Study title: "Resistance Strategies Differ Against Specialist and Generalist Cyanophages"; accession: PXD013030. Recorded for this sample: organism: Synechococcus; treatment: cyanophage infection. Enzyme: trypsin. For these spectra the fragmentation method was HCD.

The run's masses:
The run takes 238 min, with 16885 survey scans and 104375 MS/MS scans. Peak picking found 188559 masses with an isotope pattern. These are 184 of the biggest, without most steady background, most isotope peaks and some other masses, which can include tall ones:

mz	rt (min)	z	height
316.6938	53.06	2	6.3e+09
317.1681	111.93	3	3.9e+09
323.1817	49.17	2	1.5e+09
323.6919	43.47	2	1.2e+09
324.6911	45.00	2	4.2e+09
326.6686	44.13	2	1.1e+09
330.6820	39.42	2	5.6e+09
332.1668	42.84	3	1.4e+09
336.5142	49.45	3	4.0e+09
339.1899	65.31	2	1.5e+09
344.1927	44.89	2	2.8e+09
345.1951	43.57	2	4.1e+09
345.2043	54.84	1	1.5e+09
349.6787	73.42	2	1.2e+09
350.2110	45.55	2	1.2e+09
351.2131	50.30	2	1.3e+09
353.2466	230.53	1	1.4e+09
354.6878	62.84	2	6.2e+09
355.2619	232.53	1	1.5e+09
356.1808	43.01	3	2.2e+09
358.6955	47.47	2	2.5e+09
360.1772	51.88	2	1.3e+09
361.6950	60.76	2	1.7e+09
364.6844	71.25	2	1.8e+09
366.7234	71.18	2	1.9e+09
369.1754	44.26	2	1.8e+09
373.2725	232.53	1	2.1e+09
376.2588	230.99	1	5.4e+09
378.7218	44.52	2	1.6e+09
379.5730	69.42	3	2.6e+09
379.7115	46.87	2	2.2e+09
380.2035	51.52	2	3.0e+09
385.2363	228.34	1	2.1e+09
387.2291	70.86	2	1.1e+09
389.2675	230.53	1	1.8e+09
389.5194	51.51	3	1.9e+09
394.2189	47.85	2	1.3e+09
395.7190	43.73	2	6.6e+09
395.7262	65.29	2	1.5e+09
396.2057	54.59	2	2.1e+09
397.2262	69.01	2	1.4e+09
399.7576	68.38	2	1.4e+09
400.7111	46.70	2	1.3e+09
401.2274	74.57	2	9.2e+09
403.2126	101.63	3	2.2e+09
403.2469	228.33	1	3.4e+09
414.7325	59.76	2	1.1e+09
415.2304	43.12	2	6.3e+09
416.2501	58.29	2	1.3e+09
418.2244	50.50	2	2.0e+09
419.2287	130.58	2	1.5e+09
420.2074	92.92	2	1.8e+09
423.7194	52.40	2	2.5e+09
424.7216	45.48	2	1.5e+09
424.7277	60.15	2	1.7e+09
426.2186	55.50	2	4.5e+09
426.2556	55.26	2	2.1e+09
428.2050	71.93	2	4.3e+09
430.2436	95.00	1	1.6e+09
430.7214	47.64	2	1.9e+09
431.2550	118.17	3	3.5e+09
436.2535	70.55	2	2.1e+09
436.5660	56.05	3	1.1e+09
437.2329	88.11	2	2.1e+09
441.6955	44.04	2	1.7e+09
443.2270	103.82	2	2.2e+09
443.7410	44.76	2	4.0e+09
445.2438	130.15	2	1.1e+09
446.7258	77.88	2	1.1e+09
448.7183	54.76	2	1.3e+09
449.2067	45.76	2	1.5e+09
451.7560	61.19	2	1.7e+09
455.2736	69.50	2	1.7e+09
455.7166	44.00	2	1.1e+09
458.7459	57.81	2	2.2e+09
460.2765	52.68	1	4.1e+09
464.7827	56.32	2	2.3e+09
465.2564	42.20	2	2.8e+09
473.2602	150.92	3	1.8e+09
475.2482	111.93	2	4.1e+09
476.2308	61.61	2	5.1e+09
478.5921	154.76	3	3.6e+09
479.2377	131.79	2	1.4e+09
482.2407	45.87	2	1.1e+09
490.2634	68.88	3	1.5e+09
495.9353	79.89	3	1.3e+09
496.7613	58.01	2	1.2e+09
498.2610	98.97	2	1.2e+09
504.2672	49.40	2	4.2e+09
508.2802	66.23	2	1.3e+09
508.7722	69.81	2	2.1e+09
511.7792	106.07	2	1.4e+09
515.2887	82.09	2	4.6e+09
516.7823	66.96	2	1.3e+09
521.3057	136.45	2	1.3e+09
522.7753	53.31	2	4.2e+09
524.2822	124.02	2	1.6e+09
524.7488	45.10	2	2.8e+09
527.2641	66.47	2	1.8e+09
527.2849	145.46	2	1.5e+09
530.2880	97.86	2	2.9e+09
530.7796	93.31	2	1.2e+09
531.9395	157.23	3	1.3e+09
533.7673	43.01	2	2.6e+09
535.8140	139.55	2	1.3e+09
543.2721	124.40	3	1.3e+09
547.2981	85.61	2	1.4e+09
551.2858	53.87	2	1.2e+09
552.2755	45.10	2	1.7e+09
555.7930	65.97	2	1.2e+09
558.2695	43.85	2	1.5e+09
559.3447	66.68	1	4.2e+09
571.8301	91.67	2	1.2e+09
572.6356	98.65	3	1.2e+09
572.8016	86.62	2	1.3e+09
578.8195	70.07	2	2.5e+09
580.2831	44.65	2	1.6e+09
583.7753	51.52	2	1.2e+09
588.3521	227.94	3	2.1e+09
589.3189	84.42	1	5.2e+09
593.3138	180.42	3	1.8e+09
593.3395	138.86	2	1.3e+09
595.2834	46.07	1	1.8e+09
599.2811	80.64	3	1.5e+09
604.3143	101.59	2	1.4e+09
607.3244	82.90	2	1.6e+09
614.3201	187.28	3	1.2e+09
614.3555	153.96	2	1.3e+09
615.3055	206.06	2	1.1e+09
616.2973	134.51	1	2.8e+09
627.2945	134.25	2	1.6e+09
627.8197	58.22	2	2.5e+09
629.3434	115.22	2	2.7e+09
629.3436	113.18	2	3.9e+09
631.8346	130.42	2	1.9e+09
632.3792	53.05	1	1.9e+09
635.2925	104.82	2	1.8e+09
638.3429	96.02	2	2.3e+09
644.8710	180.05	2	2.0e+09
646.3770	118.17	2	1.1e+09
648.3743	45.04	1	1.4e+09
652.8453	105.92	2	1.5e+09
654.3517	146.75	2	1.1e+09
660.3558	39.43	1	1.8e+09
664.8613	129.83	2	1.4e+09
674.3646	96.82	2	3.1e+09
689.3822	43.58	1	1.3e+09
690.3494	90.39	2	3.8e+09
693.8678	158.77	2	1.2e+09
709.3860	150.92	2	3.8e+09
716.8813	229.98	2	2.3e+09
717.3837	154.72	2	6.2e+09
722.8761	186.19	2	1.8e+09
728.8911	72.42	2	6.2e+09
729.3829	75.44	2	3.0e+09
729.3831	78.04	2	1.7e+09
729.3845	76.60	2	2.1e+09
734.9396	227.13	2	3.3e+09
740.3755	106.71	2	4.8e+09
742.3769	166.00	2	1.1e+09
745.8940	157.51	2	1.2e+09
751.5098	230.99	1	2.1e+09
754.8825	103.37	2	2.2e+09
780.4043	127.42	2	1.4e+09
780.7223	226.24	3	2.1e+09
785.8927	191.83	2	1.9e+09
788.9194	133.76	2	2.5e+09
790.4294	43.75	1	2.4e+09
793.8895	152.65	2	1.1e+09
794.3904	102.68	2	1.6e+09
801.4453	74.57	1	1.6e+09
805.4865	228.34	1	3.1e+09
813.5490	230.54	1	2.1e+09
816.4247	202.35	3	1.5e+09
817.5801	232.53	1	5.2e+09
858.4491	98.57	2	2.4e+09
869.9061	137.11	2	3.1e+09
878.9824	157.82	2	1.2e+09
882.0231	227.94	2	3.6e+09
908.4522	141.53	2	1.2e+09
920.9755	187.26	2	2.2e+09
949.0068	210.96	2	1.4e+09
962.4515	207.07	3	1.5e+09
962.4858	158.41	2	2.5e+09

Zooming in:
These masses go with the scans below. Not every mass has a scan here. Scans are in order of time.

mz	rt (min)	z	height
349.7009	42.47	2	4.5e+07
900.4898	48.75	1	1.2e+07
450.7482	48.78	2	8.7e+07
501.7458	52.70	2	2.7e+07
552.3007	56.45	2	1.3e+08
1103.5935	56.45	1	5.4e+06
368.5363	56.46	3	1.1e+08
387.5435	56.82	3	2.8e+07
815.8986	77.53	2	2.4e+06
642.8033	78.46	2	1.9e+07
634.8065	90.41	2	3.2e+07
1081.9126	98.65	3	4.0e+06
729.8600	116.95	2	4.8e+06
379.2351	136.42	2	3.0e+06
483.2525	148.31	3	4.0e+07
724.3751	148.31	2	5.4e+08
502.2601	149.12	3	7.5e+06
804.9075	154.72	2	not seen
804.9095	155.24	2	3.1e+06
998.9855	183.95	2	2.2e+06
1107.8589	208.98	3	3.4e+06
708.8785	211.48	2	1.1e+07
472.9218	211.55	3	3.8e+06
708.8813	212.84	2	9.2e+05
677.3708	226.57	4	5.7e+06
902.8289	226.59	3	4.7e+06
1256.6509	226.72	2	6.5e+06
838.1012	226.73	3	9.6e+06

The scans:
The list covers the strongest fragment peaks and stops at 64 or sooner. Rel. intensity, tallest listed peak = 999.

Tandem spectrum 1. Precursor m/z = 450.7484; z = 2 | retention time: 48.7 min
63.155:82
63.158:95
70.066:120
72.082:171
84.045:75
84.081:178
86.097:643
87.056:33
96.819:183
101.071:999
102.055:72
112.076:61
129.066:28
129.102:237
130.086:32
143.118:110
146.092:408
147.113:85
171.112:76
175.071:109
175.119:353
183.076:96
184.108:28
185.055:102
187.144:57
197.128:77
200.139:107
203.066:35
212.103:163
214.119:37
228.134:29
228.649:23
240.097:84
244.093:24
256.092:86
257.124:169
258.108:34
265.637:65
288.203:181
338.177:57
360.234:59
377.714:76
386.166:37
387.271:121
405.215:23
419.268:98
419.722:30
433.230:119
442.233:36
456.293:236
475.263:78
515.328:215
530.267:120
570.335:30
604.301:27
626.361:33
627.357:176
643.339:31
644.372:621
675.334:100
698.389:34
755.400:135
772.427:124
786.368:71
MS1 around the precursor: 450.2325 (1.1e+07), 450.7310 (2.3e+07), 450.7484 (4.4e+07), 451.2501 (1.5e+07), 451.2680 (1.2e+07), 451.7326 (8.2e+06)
Top hit: [Carbamidomethyl]-AQEQVLR (very likely)
Interpreted peaks:
immonium V	72.082
immonium E-H2O	84.045
immonium L/I	86.097
a1	101.071
immonium E	102.055
b1	129.066
y1	175.119
QV-CO internal	200.139
QV internal	228.134
b2-NH3	240.097
b2	257.124
QE internal	258.108
y2	288.203
y6-H2O^2	377.714
b3	386.166
y3	387.271
prec-NH3^2	442.233
y4	515.328
y5-H2O	626.361
y5	644.372
y6-NH3	755.400
y6	772.427

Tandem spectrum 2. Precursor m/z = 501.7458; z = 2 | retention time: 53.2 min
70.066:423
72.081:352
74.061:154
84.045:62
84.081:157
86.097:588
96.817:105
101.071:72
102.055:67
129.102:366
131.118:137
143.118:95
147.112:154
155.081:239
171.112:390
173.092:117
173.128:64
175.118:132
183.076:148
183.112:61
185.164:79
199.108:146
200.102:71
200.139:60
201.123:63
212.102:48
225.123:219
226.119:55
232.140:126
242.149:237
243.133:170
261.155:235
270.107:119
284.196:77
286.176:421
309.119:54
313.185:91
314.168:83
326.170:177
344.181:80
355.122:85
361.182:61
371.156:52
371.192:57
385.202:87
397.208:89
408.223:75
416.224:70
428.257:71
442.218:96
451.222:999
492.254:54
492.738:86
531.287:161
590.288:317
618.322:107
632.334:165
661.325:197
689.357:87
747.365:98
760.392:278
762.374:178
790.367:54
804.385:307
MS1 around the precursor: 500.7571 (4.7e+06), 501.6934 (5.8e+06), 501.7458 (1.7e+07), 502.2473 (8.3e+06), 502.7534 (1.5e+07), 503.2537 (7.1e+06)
Top hit: TPGDTGLEGR (near certain)
Interpreted peaks:
immonium P	70.066
a1	74.061
immonium E-H2O	84.045
immonium L/I	86.097
immonium E	102.055
a2	171.112
y1	175.118
b2	199.108
y2	232.140
PGD internal	270.107
y3	361.182
b4	371.156
y9-H2O^2	442.218
y9^2	451.222
prec-H2O^2	492.738
y5	531.287
y6	632.334
y7	747.365
y8	804.385
Another precursor seems to contribute: LQAAGVESAR (2+), giving b2 242.149, b3 313.185, y6 618.322, y7 689.357, y8 760.392

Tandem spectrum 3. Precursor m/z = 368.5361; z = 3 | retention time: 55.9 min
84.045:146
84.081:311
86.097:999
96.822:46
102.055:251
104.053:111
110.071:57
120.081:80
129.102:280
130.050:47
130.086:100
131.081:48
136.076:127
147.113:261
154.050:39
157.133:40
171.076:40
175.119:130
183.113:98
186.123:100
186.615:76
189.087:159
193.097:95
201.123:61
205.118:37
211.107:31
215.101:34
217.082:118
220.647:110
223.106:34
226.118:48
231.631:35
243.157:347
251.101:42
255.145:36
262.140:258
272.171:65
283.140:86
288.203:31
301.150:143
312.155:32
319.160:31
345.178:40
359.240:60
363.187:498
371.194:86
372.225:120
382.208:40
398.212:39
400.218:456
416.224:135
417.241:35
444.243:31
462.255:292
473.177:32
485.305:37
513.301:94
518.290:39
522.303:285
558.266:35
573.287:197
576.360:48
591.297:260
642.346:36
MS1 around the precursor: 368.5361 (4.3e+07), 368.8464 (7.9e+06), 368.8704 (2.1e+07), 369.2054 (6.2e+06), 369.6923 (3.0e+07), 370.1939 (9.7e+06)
Top hit: GKDVIEVTDK (near certain)
Interpreted peaks:
immonium E-H2O	84.045
immonium K-NH3	84.081
immonium L/I	86.097
immonium E	102.055
y1-H2O	129.102
y1-NH3	130.086
y1	147.113
VT-H2O internal	183.113
b2	186.123
TD-CO internal	189.087
VT internal	201.123
DV internal	215.101
TD internal	217.082
y4^2	231.631
y2	262.140
b3-H2O	283.140
b3	301.150
y3-H2O	345.178
y3	363.187
a4	372.225
b4-H2O	382.208
b4	400.218
y4-H2O	444.243
y4	462.255
a5	485.305
b5	513.301
y5-H2O	573.287
y5	591.297
b6	642.346

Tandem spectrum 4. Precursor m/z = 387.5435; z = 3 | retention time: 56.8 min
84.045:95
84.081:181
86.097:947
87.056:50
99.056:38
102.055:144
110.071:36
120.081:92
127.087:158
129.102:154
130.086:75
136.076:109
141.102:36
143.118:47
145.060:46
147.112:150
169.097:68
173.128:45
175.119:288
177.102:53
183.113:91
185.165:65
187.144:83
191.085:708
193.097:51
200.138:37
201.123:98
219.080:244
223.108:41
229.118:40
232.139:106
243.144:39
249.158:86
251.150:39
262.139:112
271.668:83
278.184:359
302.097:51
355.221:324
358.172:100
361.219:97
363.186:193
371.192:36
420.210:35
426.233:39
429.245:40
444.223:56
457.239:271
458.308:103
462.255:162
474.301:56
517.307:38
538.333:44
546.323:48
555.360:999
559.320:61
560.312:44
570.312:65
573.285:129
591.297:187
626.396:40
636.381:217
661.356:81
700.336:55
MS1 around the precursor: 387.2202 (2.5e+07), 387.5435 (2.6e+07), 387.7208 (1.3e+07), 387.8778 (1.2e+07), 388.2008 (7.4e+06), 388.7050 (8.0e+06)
Relative to scan 3, this peptide measures about 57.02 Da heavier. The peaks in common include that scan's y1, y2, y3, y4 and y5. Moved by the same mass: that scan's b2 to 243.144, b3 to 358.172, b4 to 457.239.
Top hit: [Carbamidomethyl]-GKDVIEVTDK (toss-up); else GK[Carbamidomethyl]DVIEVTDK (long shot)
The site of the modification is ambiguous.
Interpreted peaks (first sequence):
immonium E-H2O	84.045
immonium K-NH3	84.081
immonium L/I	86.097
a1	87.056
immonium E	102.055
y1-H2O	129.102
y1-NH3	130.086
y1	147.112
b2	243.144
y2	262.139
b3	358.172
y3	363.186
a4	429.245
b4	457.239
y4	462.255
y5-H2O	573.285
y5	591.297

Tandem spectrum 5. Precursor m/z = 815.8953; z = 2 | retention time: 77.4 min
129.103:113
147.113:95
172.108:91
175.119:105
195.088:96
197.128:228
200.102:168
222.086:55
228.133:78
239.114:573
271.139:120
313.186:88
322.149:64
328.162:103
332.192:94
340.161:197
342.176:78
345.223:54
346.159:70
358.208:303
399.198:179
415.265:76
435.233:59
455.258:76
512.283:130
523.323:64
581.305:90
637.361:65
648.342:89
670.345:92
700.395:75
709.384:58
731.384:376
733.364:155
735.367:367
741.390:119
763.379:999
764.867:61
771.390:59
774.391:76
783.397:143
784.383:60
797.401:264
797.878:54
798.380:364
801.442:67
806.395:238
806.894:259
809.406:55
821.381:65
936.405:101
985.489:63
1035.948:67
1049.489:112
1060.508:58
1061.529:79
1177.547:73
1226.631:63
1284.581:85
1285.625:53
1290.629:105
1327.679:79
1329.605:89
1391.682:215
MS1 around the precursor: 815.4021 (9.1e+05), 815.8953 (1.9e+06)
Top hit: THTLQLDEM[Oxidation]GGVGQK with an M+1 precursor (near certain)
Interpreted peaks:
y1-H2O	129.103
y1	147.113
b2	239.114
GGVG internal	271.139
b3-H2O	322.149
y3	332.192
b3	340.161
GVGQ internal	342.176
b4-H2O	435.233
b5	581.305
y14^2	764.867
prec-CH4SO^2	783.397
prec-H2O^2	806.395
prec-NH3^2	806.894
b7	809.406
y8	821.381
y9	936.405
y10-CH4SO	985.489
y10	1049.489
y11	1177.547
y12-CH4SO	1226.631
y12	1290.629
y13-CH4SO	1327.679
y13	1391.682

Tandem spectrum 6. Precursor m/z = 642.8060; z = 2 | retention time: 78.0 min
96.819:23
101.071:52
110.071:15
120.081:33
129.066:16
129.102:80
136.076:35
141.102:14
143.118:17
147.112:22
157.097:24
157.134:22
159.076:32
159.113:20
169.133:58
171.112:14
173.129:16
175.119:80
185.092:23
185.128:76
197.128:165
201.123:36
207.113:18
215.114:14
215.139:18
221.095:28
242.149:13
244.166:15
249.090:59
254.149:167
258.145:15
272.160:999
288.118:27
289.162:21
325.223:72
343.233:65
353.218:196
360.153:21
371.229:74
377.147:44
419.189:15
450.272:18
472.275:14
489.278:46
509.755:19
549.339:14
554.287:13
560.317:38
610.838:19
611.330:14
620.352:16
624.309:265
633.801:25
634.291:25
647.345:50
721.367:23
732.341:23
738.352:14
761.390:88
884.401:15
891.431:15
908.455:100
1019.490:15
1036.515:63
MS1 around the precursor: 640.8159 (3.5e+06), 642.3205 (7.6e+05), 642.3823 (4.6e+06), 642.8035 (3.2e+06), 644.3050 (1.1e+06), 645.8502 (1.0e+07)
Top hit: M[Oxidation]TQFNSASLNR (near certain)
Interpreted peaks:
immonium Q	101.071
immonium F	120.081
y1	175.119
b2-CH4SO	185.092
a2	221.095
b2	249.090
ASL-H2O internal	254.149
ASL internal	272.160
y2	289.162
NSAS internal	360.153
b3	377.147
y4	489.278
y9-H2O^2	509.755
y5	560.317
prec-H2O^2	633.801
prec-NH3^2	634.291
y6	647.345
y7	761.390
y8-NH3	891.431
y8	908.455
y9-NH3	1019.490
y9	1036.515

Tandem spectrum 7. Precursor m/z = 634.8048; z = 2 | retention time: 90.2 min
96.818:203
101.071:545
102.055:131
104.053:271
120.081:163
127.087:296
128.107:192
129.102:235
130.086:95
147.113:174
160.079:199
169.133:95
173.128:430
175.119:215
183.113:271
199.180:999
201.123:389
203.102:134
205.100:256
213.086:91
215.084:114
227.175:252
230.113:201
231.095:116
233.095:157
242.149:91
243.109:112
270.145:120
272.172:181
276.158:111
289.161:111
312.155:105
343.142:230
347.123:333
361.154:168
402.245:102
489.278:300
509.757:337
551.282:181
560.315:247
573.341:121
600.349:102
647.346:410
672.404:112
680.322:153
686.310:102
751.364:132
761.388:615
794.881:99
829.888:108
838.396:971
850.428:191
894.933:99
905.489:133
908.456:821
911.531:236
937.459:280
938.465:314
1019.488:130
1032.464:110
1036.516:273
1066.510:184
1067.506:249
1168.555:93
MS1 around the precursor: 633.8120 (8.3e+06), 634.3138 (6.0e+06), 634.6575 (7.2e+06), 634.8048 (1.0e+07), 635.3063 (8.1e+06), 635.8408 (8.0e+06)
Relative to scan 6, the neutral mass is about 16.00 Da lighter. Shared peaks include that scan's y1, y2, y4, y5, y6, y7, y8 and y9. Moved by the same mass: that scan's b2 to 233.095, b3 to 361.154.
Top hit: MTQFNSASLNR (near certain)
Interpreted peaks:
immonium Q	101.071
immonium M	104.053
immonium F	120.081
y1	175.119
a2	205.100
b2-H2O	215.084
b2	233.095
y2	289.161
b3-H2O	343.142
b3	361.154
y3	402.245
y4	489.278
y9-H2O^2	509.757
y5	560.315
y6	647.346
y7	761.388
y8	908.456
y9-NH3	1019.488
y9	1036.516

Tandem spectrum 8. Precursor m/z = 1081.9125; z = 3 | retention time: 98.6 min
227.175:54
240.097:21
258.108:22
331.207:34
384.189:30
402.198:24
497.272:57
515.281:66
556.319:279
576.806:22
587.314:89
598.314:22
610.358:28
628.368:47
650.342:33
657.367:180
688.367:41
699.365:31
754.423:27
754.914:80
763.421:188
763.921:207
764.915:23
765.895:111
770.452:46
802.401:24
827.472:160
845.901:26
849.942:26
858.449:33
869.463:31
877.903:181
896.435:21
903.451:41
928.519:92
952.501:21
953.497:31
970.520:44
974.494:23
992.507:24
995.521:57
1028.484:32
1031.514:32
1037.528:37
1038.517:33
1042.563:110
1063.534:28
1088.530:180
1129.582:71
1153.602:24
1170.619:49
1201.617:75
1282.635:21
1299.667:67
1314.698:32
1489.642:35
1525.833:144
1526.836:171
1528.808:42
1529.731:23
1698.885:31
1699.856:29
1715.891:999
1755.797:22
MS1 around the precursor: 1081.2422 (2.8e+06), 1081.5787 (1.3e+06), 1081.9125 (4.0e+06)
Top hit: unidentified

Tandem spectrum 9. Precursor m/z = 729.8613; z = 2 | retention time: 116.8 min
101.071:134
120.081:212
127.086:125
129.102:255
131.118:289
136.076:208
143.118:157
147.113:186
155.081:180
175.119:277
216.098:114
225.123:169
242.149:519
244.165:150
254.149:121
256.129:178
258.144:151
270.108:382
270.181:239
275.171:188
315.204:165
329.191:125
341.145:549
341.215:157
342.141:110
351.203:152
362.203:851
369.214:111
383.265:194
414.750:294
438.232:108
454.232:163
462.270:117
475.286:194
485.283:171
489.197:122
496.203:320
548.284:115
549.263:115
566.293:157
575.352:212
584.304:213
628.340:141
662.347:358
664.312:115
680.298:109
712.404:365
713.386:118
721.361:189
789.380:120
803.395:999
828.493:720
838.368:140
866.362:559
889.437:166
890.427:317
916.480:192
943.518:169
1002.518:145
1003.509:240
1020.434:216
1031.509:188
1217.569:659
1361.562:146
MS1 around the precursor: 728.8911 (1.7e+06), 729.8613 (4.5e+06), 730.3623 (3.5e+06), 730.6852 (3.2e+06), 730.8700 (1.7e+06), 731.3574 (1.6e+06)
Top hit: GQLEDTIGQLNDR (long shot)
Interpreted peaks:
immonium Q	101.071
y1	175.119
prec-NH3^2	721.361
y8	916.480
y9	1031.509

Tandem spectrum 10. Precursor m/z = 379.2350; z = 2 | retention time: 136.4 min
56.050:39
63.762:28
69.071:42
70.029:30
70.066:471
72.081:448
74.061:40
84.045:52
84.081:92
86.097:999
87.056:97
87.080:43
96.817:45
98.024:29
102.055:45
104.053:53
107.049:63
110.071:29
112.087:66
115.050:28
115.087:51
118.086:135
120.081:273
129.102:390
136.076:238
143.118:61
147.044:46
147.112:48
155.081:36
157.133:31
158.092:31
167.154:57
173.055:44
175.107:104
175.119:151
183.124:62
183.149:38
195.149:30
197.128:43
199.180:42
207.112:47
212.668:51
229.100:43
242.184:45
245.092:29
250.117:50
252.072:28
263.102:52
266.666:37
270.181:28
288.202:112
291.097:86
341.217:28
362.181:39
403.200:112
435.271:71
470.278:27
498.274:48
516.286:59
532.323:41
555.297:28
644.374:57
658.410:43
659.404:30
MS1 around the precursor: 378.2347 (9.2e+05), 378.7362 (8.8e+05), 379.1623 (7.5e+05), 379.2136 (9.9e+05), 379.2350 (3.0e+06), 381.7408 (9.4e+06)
Top hit: IKLPMGV (likely)
Interpreted peaks:
immonium P	70.066
immonium V	72.081
immonium K-NH3	84.081
immonium L/I	86.097
immonium M	104.053
y1	118.086
y2	175.107
PM internal	229.100
b2	242.184
y4	403.200
KLPM internal	470.278
y5	516.286
y6	644.374

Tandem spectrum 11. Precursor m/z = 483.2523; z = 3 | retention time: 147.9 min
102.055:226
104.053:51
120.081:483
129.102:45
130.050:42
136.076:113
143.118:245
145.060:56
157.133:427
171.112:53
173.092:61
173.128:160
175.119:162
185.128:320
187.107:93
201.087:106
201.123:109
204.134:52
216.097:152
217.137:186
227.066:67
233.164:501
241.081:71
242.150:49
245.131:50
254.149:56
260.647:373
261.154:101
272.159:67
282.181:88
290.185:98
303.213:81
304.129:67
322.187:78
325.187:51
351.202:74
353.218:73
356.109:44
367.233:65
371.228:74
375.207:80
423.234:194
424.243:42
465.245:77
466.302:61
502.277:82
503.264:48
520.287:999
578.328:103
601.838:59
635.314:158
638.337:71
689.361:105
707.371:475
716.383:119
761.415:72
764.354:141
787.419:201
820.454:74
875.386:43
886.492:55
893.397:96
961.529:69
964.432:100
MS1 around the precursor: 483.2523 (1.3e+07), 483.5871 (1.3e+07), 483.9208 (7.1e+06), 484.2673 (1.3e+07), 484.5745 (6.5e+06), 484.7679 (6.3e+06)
Top hit: ALVSLAEEDPTFR (near certain)
Interpreted peaks:
immonium E	102.055
immonium F	120.081
a2	157.133
AE-CO internal	173.092
SL-CO internal	173.128
y1	175.119
b2	185.128
VS internal	187.107
AE internal	201.087
SL internal	201.123
SLA-H2O internal	254.149
y4^2	260.647
SLA internal	272.159
y2	322.187
b4-H2O	353.218
b4	371.228
y3	423.234
b5-H2O	466.302
y4-H2O	502.277
y4-NH3	503.264
y4	520.287
y5	635.314
y6	764.354
y7-H2O	875.386
y7	893.397
y8	964.432

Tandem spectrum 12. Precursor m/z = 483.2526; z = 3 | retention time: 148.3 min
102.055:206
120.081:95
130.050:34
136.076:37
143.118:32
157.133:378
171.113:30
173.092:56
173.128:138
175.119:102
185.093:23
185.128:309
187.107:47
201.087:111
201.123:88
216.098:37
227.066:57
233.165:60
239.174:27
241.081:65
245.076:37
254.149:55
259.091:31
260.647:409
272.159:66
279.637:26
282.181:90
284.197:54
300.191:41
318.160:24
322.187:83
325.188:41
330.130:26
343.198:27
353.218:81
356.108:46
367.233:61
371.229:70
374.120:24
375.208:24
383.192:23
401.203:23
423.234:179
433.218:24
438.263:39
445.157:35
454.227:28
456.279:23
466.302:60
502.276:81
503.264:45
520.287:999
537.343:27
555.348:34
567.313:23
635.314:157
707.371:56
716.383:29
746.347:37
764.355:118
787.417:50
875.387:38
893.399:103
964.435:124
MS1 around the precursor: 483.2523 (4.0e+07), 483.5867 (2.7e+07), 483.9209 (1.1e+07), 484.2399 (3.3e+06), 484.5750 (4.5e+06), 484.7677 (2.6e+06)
The same precursor as scan 11 and at about the same time. Recurring here: that scan's y2, y3, y4, y4^2, y5, y6, y7 and y8.
Top hit: ALVSLAEEDPTFR (near certain)
Interpreted peaks:
immonium E	102.055
immonium F	120.081
a2	157.133
AE-CO internal	173.092
SL-CO internal	173.128
y1	175.119
b2	185.128
VS internal	187.107
AE internal	201.087
SL internal	201.123
ED-H2O internal	227.066
EE-H2O internal	241.081
ED internal	245.076
SLA-H2O internal	254.149
EE internal	259.091
y4^2	260.647
SLA internal	272.159
LVS-H2O internal	282.181
b3	284.197
LVS internal	300.191
y5^2	318.160
y2	322.187
AEE internal	330.130
b4-H2O	353.218
EED-H2O internal	356.108
b4	371.229
EED internal	374.120
SLAE internal	401.203
y3	423.234
AEED internal	445.157
b5-H2O	466.302
y4-H2O	502.276
y4-NH3	503.264
y4	520.287
b6-H2O	537.343
b6	555.348
y5	635.314
y6-H2O	746.347
y6	764.355
y7-H2O	875.387
y7	893.399
y8	964.435

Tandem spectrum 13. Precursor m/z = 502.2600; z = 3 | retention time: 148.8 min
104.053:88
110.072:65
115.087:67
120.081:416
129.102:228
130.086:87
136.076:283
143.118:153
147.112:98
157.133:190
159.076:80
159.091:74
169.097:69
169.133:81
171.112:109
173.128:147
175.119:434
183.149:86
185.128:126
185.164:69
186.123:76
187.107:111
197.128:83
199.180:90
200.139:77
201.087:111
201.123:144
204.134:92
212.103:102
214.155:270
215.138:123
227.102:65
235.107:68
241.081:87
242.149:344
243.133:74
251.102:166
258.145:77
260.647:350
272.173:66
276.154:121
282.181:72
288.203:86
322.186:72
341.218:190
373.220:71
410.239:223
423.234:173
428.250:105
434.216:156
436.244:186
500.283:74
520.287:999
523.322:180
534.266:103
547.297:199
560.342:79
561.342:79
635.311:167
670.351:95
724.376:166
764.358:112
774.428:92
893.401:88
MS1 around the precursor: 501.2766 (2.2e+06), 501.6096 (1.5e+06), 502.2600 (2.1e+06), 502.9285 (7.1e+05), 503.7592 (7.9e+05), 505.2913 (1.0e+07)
Compared with scan 12, the neutral mass is about 57.02 Da heavier. Recurring here: scan 12's y1, y2, y3, y4, y4^2, y5, y6 and y7. Moved by the same mass: that scan's b2 to 242.149, b3 to 341.218, b4 to 428.250.
Top hit: [Carbamidomethyl]-ALVSLAEEDPTFR (likely)
Interpreted peaks:
immonium F	120.081
LA-CO internal	157.133
VS-H2O internal	169.097
SL-CO internal	173.128
y1	175.119
LA internal	185.128
VS internal	187.107
AE internal	201.087
SL internal	201.123
a2	214.155
b2	242.149
y4^2	260.647
y2	322.186
b3	341.218
b4-H2O	410.239
y3	423.234
b4	428.250
y4	520.287
b5-H2O	523.322
y5	635.311
y6	764.358
y7	893.401

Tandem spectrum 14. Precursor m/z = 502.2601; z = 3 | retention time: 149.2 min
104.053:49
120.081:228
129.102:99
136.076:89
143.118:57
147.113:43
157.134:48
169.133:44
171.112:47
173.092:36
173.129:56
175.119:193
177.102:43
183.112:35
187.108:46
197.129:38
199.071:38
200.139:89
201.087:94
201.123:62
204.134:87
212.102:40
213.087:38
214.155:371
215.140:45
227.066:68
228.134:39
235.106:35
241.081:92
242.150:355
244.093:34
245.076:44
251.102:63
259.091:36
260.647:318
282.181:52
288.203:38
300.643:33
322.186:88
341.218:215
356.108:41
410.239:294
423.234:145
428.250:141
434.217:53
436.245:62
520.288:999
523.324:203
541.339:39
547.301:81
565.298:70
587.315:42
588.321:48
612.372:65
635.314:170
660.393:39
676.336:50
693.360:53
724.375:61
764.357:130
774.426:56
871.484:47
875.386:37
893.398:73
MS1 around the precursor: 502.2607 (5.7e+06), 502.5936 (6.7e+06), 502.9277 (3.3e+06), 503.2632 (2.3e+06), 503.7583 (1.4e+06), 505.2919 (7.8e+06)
Relative to scan 12, this peptide measures about 57.02 Da heavier. Recurring here: that scan's y1, y2, y3, y4, y4^2, y5, y6 and y7. Shifted by that mass: that scan's b2 to 242.150, b3 to 341.218, b4 to 428.250, b6 to 612.372.
Top hit: [Carbamidomethyl]-ALVSLAEEDPTFR (likely)
Interpreted peaks:
immonium F	120.081
AE-CO internal	173.092
SL-CO internal	173.129
y1	175.119
SL-H2O internal	183.112
VS internal	187.108
AE internal	201.087
SL internal	201.123
DP internal	213.087
a2	214.155
ED-H2O internal	227.066
EE-H2O internal	241.081
b2	242.150
ED internal	245.076
EE internal	259.091
y4^2	260.647
y2	322.186
b3	341.218
b4-H2O	410.239
y3	423.234
b4	428.250
y4	520.288
b5-H2O	523.324
b5	541.339
b6	612.372
y5	635.314
y6	764.357
y7-H2O	875.386
y7	893.398

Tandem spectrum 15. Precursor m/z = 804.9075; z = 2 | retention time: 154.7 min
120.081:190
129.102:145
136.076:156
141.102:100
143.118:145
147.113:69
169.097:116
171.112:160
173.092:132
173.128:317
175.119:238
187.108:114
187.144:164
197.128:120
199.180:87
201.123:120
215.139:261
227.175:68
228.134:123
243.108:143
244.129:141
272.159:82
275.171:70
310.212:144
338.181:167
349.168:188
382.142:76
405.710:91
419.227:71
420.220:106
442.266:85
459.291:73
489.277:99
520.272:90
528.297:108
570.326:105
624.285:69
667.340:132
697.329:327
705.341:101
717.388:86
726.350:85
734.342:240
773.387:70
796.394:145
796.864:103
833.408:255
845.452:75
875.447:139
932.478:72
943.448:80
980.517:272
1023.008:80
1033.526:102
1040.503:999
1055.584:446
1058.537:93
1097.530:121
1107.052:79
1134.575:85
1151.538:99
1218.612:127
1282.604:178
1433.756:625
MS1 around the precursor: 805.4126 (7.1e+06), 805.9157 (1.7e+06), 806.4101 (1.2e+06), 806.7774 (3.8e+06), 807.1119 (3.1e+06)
Top hit: TAAFM[Dioxidation]PLQEVSINR (very likely)
Interpreted peaks:
immonium F	120.081
b2	173.092
y1	175.119
b3	244.129
y4	489.277
y9^2	528.297
y6	717.388
prec-NH3^2	796.394
y7	845.452
y9	1055.584
y10	1218.612

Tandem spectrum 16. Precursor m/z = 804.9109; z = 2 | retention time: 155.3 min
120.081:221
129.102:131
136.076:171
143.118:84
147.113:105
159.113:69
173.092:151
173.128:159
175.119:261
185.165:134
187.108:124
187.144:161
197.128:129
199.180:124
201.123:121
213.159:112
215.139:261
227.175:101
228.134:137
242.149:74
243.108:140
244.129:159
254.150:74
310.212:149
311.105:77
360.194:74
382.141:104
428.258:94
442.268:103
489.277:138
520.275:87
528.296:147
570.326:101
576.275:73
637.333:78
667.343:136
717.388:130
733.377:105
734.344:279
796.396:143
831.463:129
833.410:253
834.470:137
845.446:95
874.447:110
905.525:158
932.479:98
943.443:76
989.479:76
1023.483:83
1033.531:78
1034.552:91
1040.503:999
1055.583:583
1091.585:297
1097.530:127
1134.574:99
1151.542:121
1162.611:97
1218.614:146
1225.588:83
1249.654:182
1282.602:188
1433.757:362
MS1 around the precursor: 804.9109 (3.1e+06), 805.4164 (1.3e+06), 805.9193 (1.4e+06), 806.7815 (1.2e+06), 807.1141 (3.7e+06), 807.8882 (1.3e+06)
The same precursor as scan 15. Shared peaks include scan 15's b3, y1, y4, y6, y7, y9, y9^2 and y10.
Top hit: TAAFM[Dioxidation]PLQEVSINR (very likely)
Interpreted peaks:
immonium F	120.081
b2	173.092
y1	175.119
b3	244.129
AFM[Dioxidation] internal	382.141
y4	489.277
y9^2	528.296
y6	717.388
prec-NH3^2	796.396
y7	845.446
y9	1055.583
y10	1218.614

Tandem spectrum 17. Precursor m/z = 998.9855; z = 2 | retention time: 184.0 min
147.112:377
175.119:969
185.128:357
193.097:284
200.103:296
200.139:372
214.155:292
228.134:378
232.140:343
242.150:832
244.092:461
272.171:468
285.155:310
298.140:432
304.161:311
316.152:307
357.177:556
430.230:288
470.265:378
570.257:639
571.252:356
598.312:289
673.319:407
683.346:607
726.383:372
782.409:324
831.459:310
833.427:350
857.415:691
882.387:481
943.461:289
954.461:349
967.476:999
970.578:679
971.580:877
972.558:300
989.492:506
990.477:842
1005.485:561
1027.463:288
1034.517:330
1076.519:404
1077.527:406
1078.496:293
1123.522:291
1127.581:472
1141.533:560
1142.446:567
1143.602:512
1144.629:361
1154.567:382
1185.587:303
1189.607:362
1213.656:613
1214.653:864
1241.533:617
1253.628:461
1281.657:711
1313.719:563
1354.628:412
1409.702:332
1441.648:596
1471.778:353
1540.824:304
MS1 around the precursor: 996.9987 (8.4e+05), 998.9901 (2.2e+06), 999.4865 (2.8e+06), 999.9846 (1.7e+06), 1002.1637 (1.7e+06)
Top hit: GDALLQQMPINGPDTADALG (likely)
Interpreted peaks:
y3-H2O	242.150
b3	244.092
b4	357.177
b5	470.265
b6	598.312
b7	726.383
b8	857.415
b9	954.461
prec-NH3^2	990.477
y12-NH3	1123.522

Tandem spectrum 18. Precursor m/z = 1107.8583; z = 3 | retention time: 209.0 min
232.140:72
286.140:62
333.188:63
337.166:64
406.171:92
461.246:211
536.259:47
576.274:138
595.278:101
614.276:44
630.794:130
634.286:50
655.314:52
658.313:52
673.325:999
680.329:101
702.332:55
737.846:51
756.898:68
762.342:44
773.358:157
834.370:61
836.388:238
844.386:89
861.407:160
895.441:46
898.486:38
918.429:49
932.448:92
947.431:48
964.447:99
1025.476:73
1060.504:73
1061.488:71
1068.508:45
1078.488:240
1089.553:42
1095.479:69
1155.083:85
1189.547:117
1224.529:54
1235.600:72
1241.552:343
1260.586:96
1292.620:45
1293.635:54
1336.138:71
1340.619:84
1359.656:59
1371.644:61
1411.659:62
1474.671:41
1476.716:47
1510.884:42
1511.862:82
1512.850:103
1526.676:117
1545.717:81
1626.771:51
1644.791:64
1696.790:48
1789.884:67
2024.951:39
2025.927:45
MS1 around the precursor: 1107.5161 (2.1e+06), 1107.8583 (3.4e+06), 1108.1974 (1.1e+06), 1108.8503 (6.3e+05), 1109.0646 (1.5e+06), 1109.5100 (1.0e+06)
Top hit: EITSM[Oxidation]ASDC[Carbamidomethyl]PIDVLYFADSTGSLKPDDISR with an M+2 precursor (toss-up)
Interpreted peaks:
y6	702.332
y21^2	1155.083
y23^2	1292.620
y24^2	1336.138
y25^2	1371.644

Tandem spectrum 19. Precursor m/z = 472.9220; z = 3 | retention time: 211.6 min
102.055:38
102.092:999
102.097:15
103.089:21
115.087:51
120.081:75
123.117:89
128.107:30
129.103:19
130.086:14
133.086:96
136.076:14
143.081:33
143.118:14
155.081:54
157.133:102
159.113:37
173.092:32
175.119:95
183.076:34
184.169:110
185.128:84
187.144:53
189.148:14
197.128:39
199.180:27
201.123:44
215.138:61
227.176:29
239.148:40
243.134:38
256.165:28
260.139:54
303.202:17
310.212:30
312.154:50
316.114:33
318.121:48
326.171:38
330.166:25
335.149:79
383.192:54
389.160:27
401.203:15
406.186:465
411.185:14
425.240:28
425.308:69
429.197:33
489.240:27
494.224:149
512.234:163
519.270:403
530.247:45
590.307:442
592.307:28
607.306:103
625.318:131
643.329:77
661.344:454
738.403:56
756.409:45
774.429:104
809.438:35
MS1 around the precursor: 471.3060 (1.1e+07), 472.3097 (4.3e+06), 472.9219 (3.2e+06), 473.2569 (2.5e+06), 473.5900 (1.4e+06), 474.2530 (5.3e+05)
Top hit: EADLTLLAALAC[Carbamidomethyl]R (near certain)
Interpreted peaks:
a1	102.055
AA-CO internal	115.087
AA internal	143.081
LA-CO internal	157.133
a2	173.092
y1	175.119
b2-H2O	183.076
LA internal	185.128
LT-CO internal	187.144
LT-H2O internal	197.128
LL-CO internal	199.180
LT internal	215.138
LL internal	227.176
LAA internal	256.165
y4^2	260.139
DLT-H2O internal	312.154
b3	316.114
y2-NH3	318.121
DLT internal	330.166
y2	335.149
y3-NH3	389.160
a4	401.203
y3	406.186
b4-H2O	411.185
b4	429.197
b5-H2O	512.234
y4	519.270
b5	530.247
y5	590.307
b6-H2O	625.318
b6	643.329
y6	661.344
b7-H2O	738.403
b7	756.409
y7	774.429
b8-H2O	809.438

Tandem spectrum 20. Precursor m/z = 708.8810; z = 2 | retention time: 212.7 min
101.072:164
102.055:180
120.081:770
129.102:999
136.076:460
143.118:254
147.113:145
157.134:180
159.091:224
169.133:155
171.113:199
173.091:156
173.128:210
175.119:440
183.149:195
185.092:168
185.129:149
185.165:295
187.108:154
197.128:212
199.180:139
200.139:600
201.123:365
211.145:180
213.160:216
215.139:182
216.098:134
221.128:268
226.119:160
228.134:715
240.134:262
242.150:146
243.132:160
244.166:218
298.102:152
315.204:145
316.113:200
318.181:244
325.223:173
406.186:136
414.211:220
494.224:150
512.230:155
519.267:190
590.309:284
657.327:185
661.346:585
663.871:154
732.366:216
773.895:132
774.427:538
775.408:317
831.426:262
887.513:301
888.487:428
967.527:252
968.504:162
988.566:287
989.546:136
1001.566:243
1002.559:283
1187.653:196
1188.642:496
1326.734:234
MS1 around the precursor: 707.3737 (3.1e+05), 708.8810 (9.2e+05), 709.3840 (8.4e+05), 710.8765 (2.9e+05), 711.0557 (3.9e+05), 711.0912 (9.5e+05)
The same neutral mass as scan 19, in a different charge state. Recurring here: scan 19's b3, y1, y3, y4, y5, y6 and y7.
Top hit: EADLTLLAALAC[Carbamidomethyl]R (near certain)
Interpreted peaks:
a1	102.055
a2	173.091
y1	175.119
b3-H2O	298.102
b3	316.113
y3	406.186
b5-H2O	512.230
y4	519.267
y5	590.309
y6	661.346
y7	774.427
y8	887.513
y9	988.566

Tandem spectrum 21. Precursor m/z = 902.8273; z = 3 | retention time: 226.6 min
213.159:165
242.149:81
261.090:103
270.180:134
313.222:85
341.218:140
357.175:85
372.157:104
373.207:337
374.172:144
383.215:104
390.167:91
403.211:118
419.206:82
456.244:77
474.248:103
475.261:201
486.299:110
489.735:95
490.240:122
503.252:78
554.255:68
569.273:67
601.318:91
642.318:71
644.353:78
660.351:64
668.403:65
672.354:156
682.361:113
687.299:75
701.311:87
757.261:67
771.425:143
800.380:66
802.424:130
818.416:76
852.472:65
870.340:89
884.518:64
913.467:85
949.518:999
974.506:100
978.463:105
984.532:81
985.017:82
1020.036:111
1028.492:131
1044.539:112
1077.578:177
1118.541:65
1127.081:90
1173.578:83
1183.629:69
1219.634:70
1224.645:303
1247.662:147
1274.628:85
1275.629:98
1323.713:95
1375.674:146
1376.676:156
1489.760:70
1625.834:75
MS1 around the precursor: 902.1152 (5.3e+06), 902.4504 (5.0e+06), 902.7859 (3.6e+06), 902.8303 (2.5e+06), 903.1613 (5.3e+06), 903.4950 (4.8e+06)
Top hit: LVGALDVAASLASGSAVFQPGLLADAHR (near certain)
Interpreted peaks:
b2	213.159
GAL internal	242.149
b3	270.180
a4	313.222
b4	341.218
GALD internal	357.175
y3	383.215
y9^2	475.261
y5	569.273
b7	668.403
y6	682.361
y8	852.472
y9	949.518
y21^2	1020.036
y10	1077.578
y23^2	1127.081
y24^2	1183.629
y11	1224.645
y26^2	1247.662
y12	1323.713
y16	1625.834

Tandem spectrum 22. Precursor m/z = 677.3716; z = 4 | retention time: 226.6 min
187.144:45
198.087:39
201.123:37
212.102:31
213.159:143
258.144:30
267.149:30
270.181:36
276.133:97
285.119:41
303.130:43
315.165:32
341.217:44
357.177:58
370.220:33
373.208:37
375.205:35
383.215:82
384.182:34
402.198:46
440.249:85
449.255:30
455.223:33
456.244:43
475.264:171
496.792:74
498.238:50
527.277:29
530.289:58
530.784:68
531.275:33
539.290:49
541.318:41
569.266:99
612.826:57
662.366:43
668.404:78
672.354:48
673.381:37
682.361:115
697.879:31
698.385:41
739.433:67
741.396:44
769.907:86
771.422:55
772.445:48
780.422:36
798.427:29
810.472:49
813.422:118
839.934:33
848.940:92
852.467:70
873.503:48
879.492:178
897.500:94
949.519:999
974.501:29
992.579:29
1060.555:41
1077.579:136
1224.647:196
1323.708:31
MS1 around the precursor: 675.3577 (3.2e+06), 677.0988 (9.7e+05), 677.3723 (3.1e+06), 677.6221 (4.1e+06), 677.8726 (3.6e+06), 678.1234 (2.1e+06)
Same neutral mass as scan 21, at another charge and at about the same time. The peaks in common include that scan's y3, y6, y8, y9, y9^2, y10, y11 and y12.
Top hit: LVGALDVAASLASGSAVFQPGLLADAHR (near certain)
Interpreted peaks:
SL internal	201.123
b2	213.159
SAV internal	258.144
b3	270.181
FQ internal	276.133
ASGS internal	303.130
GSAV internal	315.165
b4	341.217
GALD internal	357.177
VFQ internal	375.205
y3	383.215
y9^2	475.264
y4	498.238
y10-H2O^2	530.289
y10-NH3^2	530.784
y10^2	539.290
y11^2	612.826
y12^2	662.366
y6	682.361
y13^2	697.879
y13^2 isotope	698.385
b8	739.433
y14^2	741.396
y15^2	769.907
b9	810.472
y16^2	813.422
y17-H2O^2	839.934
y17^2	848.940
y8	852.467
b10-H2O	879.492
b10	897.500
y9	949.519
b11-H2O	992.579
y10-NH3	1060.555
y10	1077.579
y11	1224.647
y12	1323.708

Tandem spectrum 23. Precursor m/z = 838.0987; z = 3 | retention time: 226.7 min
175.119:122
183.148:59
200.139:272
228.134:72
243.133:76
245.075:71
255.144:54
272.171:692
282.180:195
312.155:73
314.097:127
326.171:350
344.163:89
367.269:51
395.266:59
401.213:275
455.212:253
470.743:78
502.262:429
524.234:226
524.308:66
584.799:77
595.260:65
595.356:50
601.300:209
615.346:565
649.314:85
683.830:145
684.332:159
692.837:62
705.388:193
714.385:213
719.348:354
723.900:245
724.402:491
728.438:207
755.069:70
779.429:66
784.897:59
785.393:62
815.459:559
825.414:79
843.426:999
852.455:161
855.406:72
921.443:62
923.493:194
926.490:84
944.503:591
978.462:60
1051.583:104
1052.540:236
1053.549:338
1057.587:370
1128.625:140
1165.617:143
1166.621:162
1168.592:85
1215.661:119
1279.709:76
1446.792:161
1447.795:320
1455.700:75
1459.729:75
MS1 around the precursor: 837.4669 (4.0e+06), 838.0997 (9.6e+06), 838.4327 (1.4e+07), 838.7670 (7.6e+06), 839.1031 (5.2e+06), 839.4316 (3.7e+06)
Top hit: M[Oxidation]PVSAVLEPLDESALESILTEPR (near certain)
Interpreted peaks:
y1	175.119
LE internal	243.133
DE internal	245.075
y2-NH3	255.144
y2	272.171
PLD internal	326.171
b3	344.163
y3	401.213
EPLD internal	455.212
y4	502.262
b6	601.300
y5	615.346
b7	714.385
b8-CH4SO	779.429
y7	815.459
b8-H2O	825.414
b8	843.426
y8-H2O	926.490
y8	944.503
y9	1057.587
y10	1128.625
b11	1168.592
y11	1215.661
b14	1455.700
y13	1459.729

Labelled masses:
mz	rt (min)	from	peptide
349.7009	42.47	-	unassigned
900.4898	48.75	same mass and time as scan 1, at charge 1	[Carbamidomethyl]-AQEQVLR
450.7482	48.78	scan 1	[Carbamidomethyl]-AQEQVLR
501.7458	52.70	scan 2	TPGDTGLEGR
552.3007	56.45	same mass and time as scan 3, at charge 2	GKDVIEVTDK
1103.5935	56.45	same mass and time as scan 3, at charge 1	GKDVIEVTDK
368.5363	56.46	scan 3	GKDVIEVTDK
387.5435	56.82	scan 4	[Carbamidomethyl]-GKDVIEVTDK (uncertain)
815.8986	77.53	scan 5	THTLQLDEM[Oxidation]GGVGQK with an M+1 precursor
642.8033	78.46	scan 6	M[Oxidation]TQFNSASLNR
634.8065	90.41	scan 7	MTQFNSASLNR
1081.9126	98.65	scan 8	unassigned
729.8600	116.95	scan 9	GQLEDTIGQLNDR (only a guess)
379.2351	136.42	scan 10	IKLPMGV (uncertain)
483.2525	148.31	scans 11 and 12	ALVSLAEEDPTFR
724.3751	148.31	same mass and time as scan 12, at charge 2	ALVSLAEEDPTFR
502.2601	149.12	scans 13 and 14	[Carbamidomethyl]-ALVSLAEEDPTFR (uncertain)
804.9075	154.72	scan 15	TAAFM[Dioxidation]PLQEVSINR
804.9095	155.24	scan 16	TAAFM[Dioxidation]PLQEVSINR
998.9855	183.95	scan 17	GDALLQQMPINGPDTADALG (uncertain)
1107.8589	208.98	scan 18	EITSM[Oxidation]ASDC[Carbamidomethyl]PIDVLYFADSTGSLKPDDISR with an M+2 precursor (uncertain)
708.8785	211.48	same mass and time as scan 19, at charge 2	EADLTLLAALAC[Carbamidomethyl]R
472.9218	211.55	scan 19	EADLTLLAALAC[Carbamidomethyl]R
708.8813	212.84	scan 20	EADLTLLAALAC[Carbamidomethyl]R
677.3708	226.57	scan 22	LVGALDVAASLASGSAVFQPGLLADAHR
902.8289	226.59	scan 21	LVGALDVAASLASGSAVFQPGLLADAHR
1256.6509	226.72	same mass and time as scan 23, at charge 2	M[Oxidation]PVSAVLEPLDESALESILTEPR
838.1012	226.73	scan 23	M[Oxidation]PVSAVLEPLDESALESILTEPR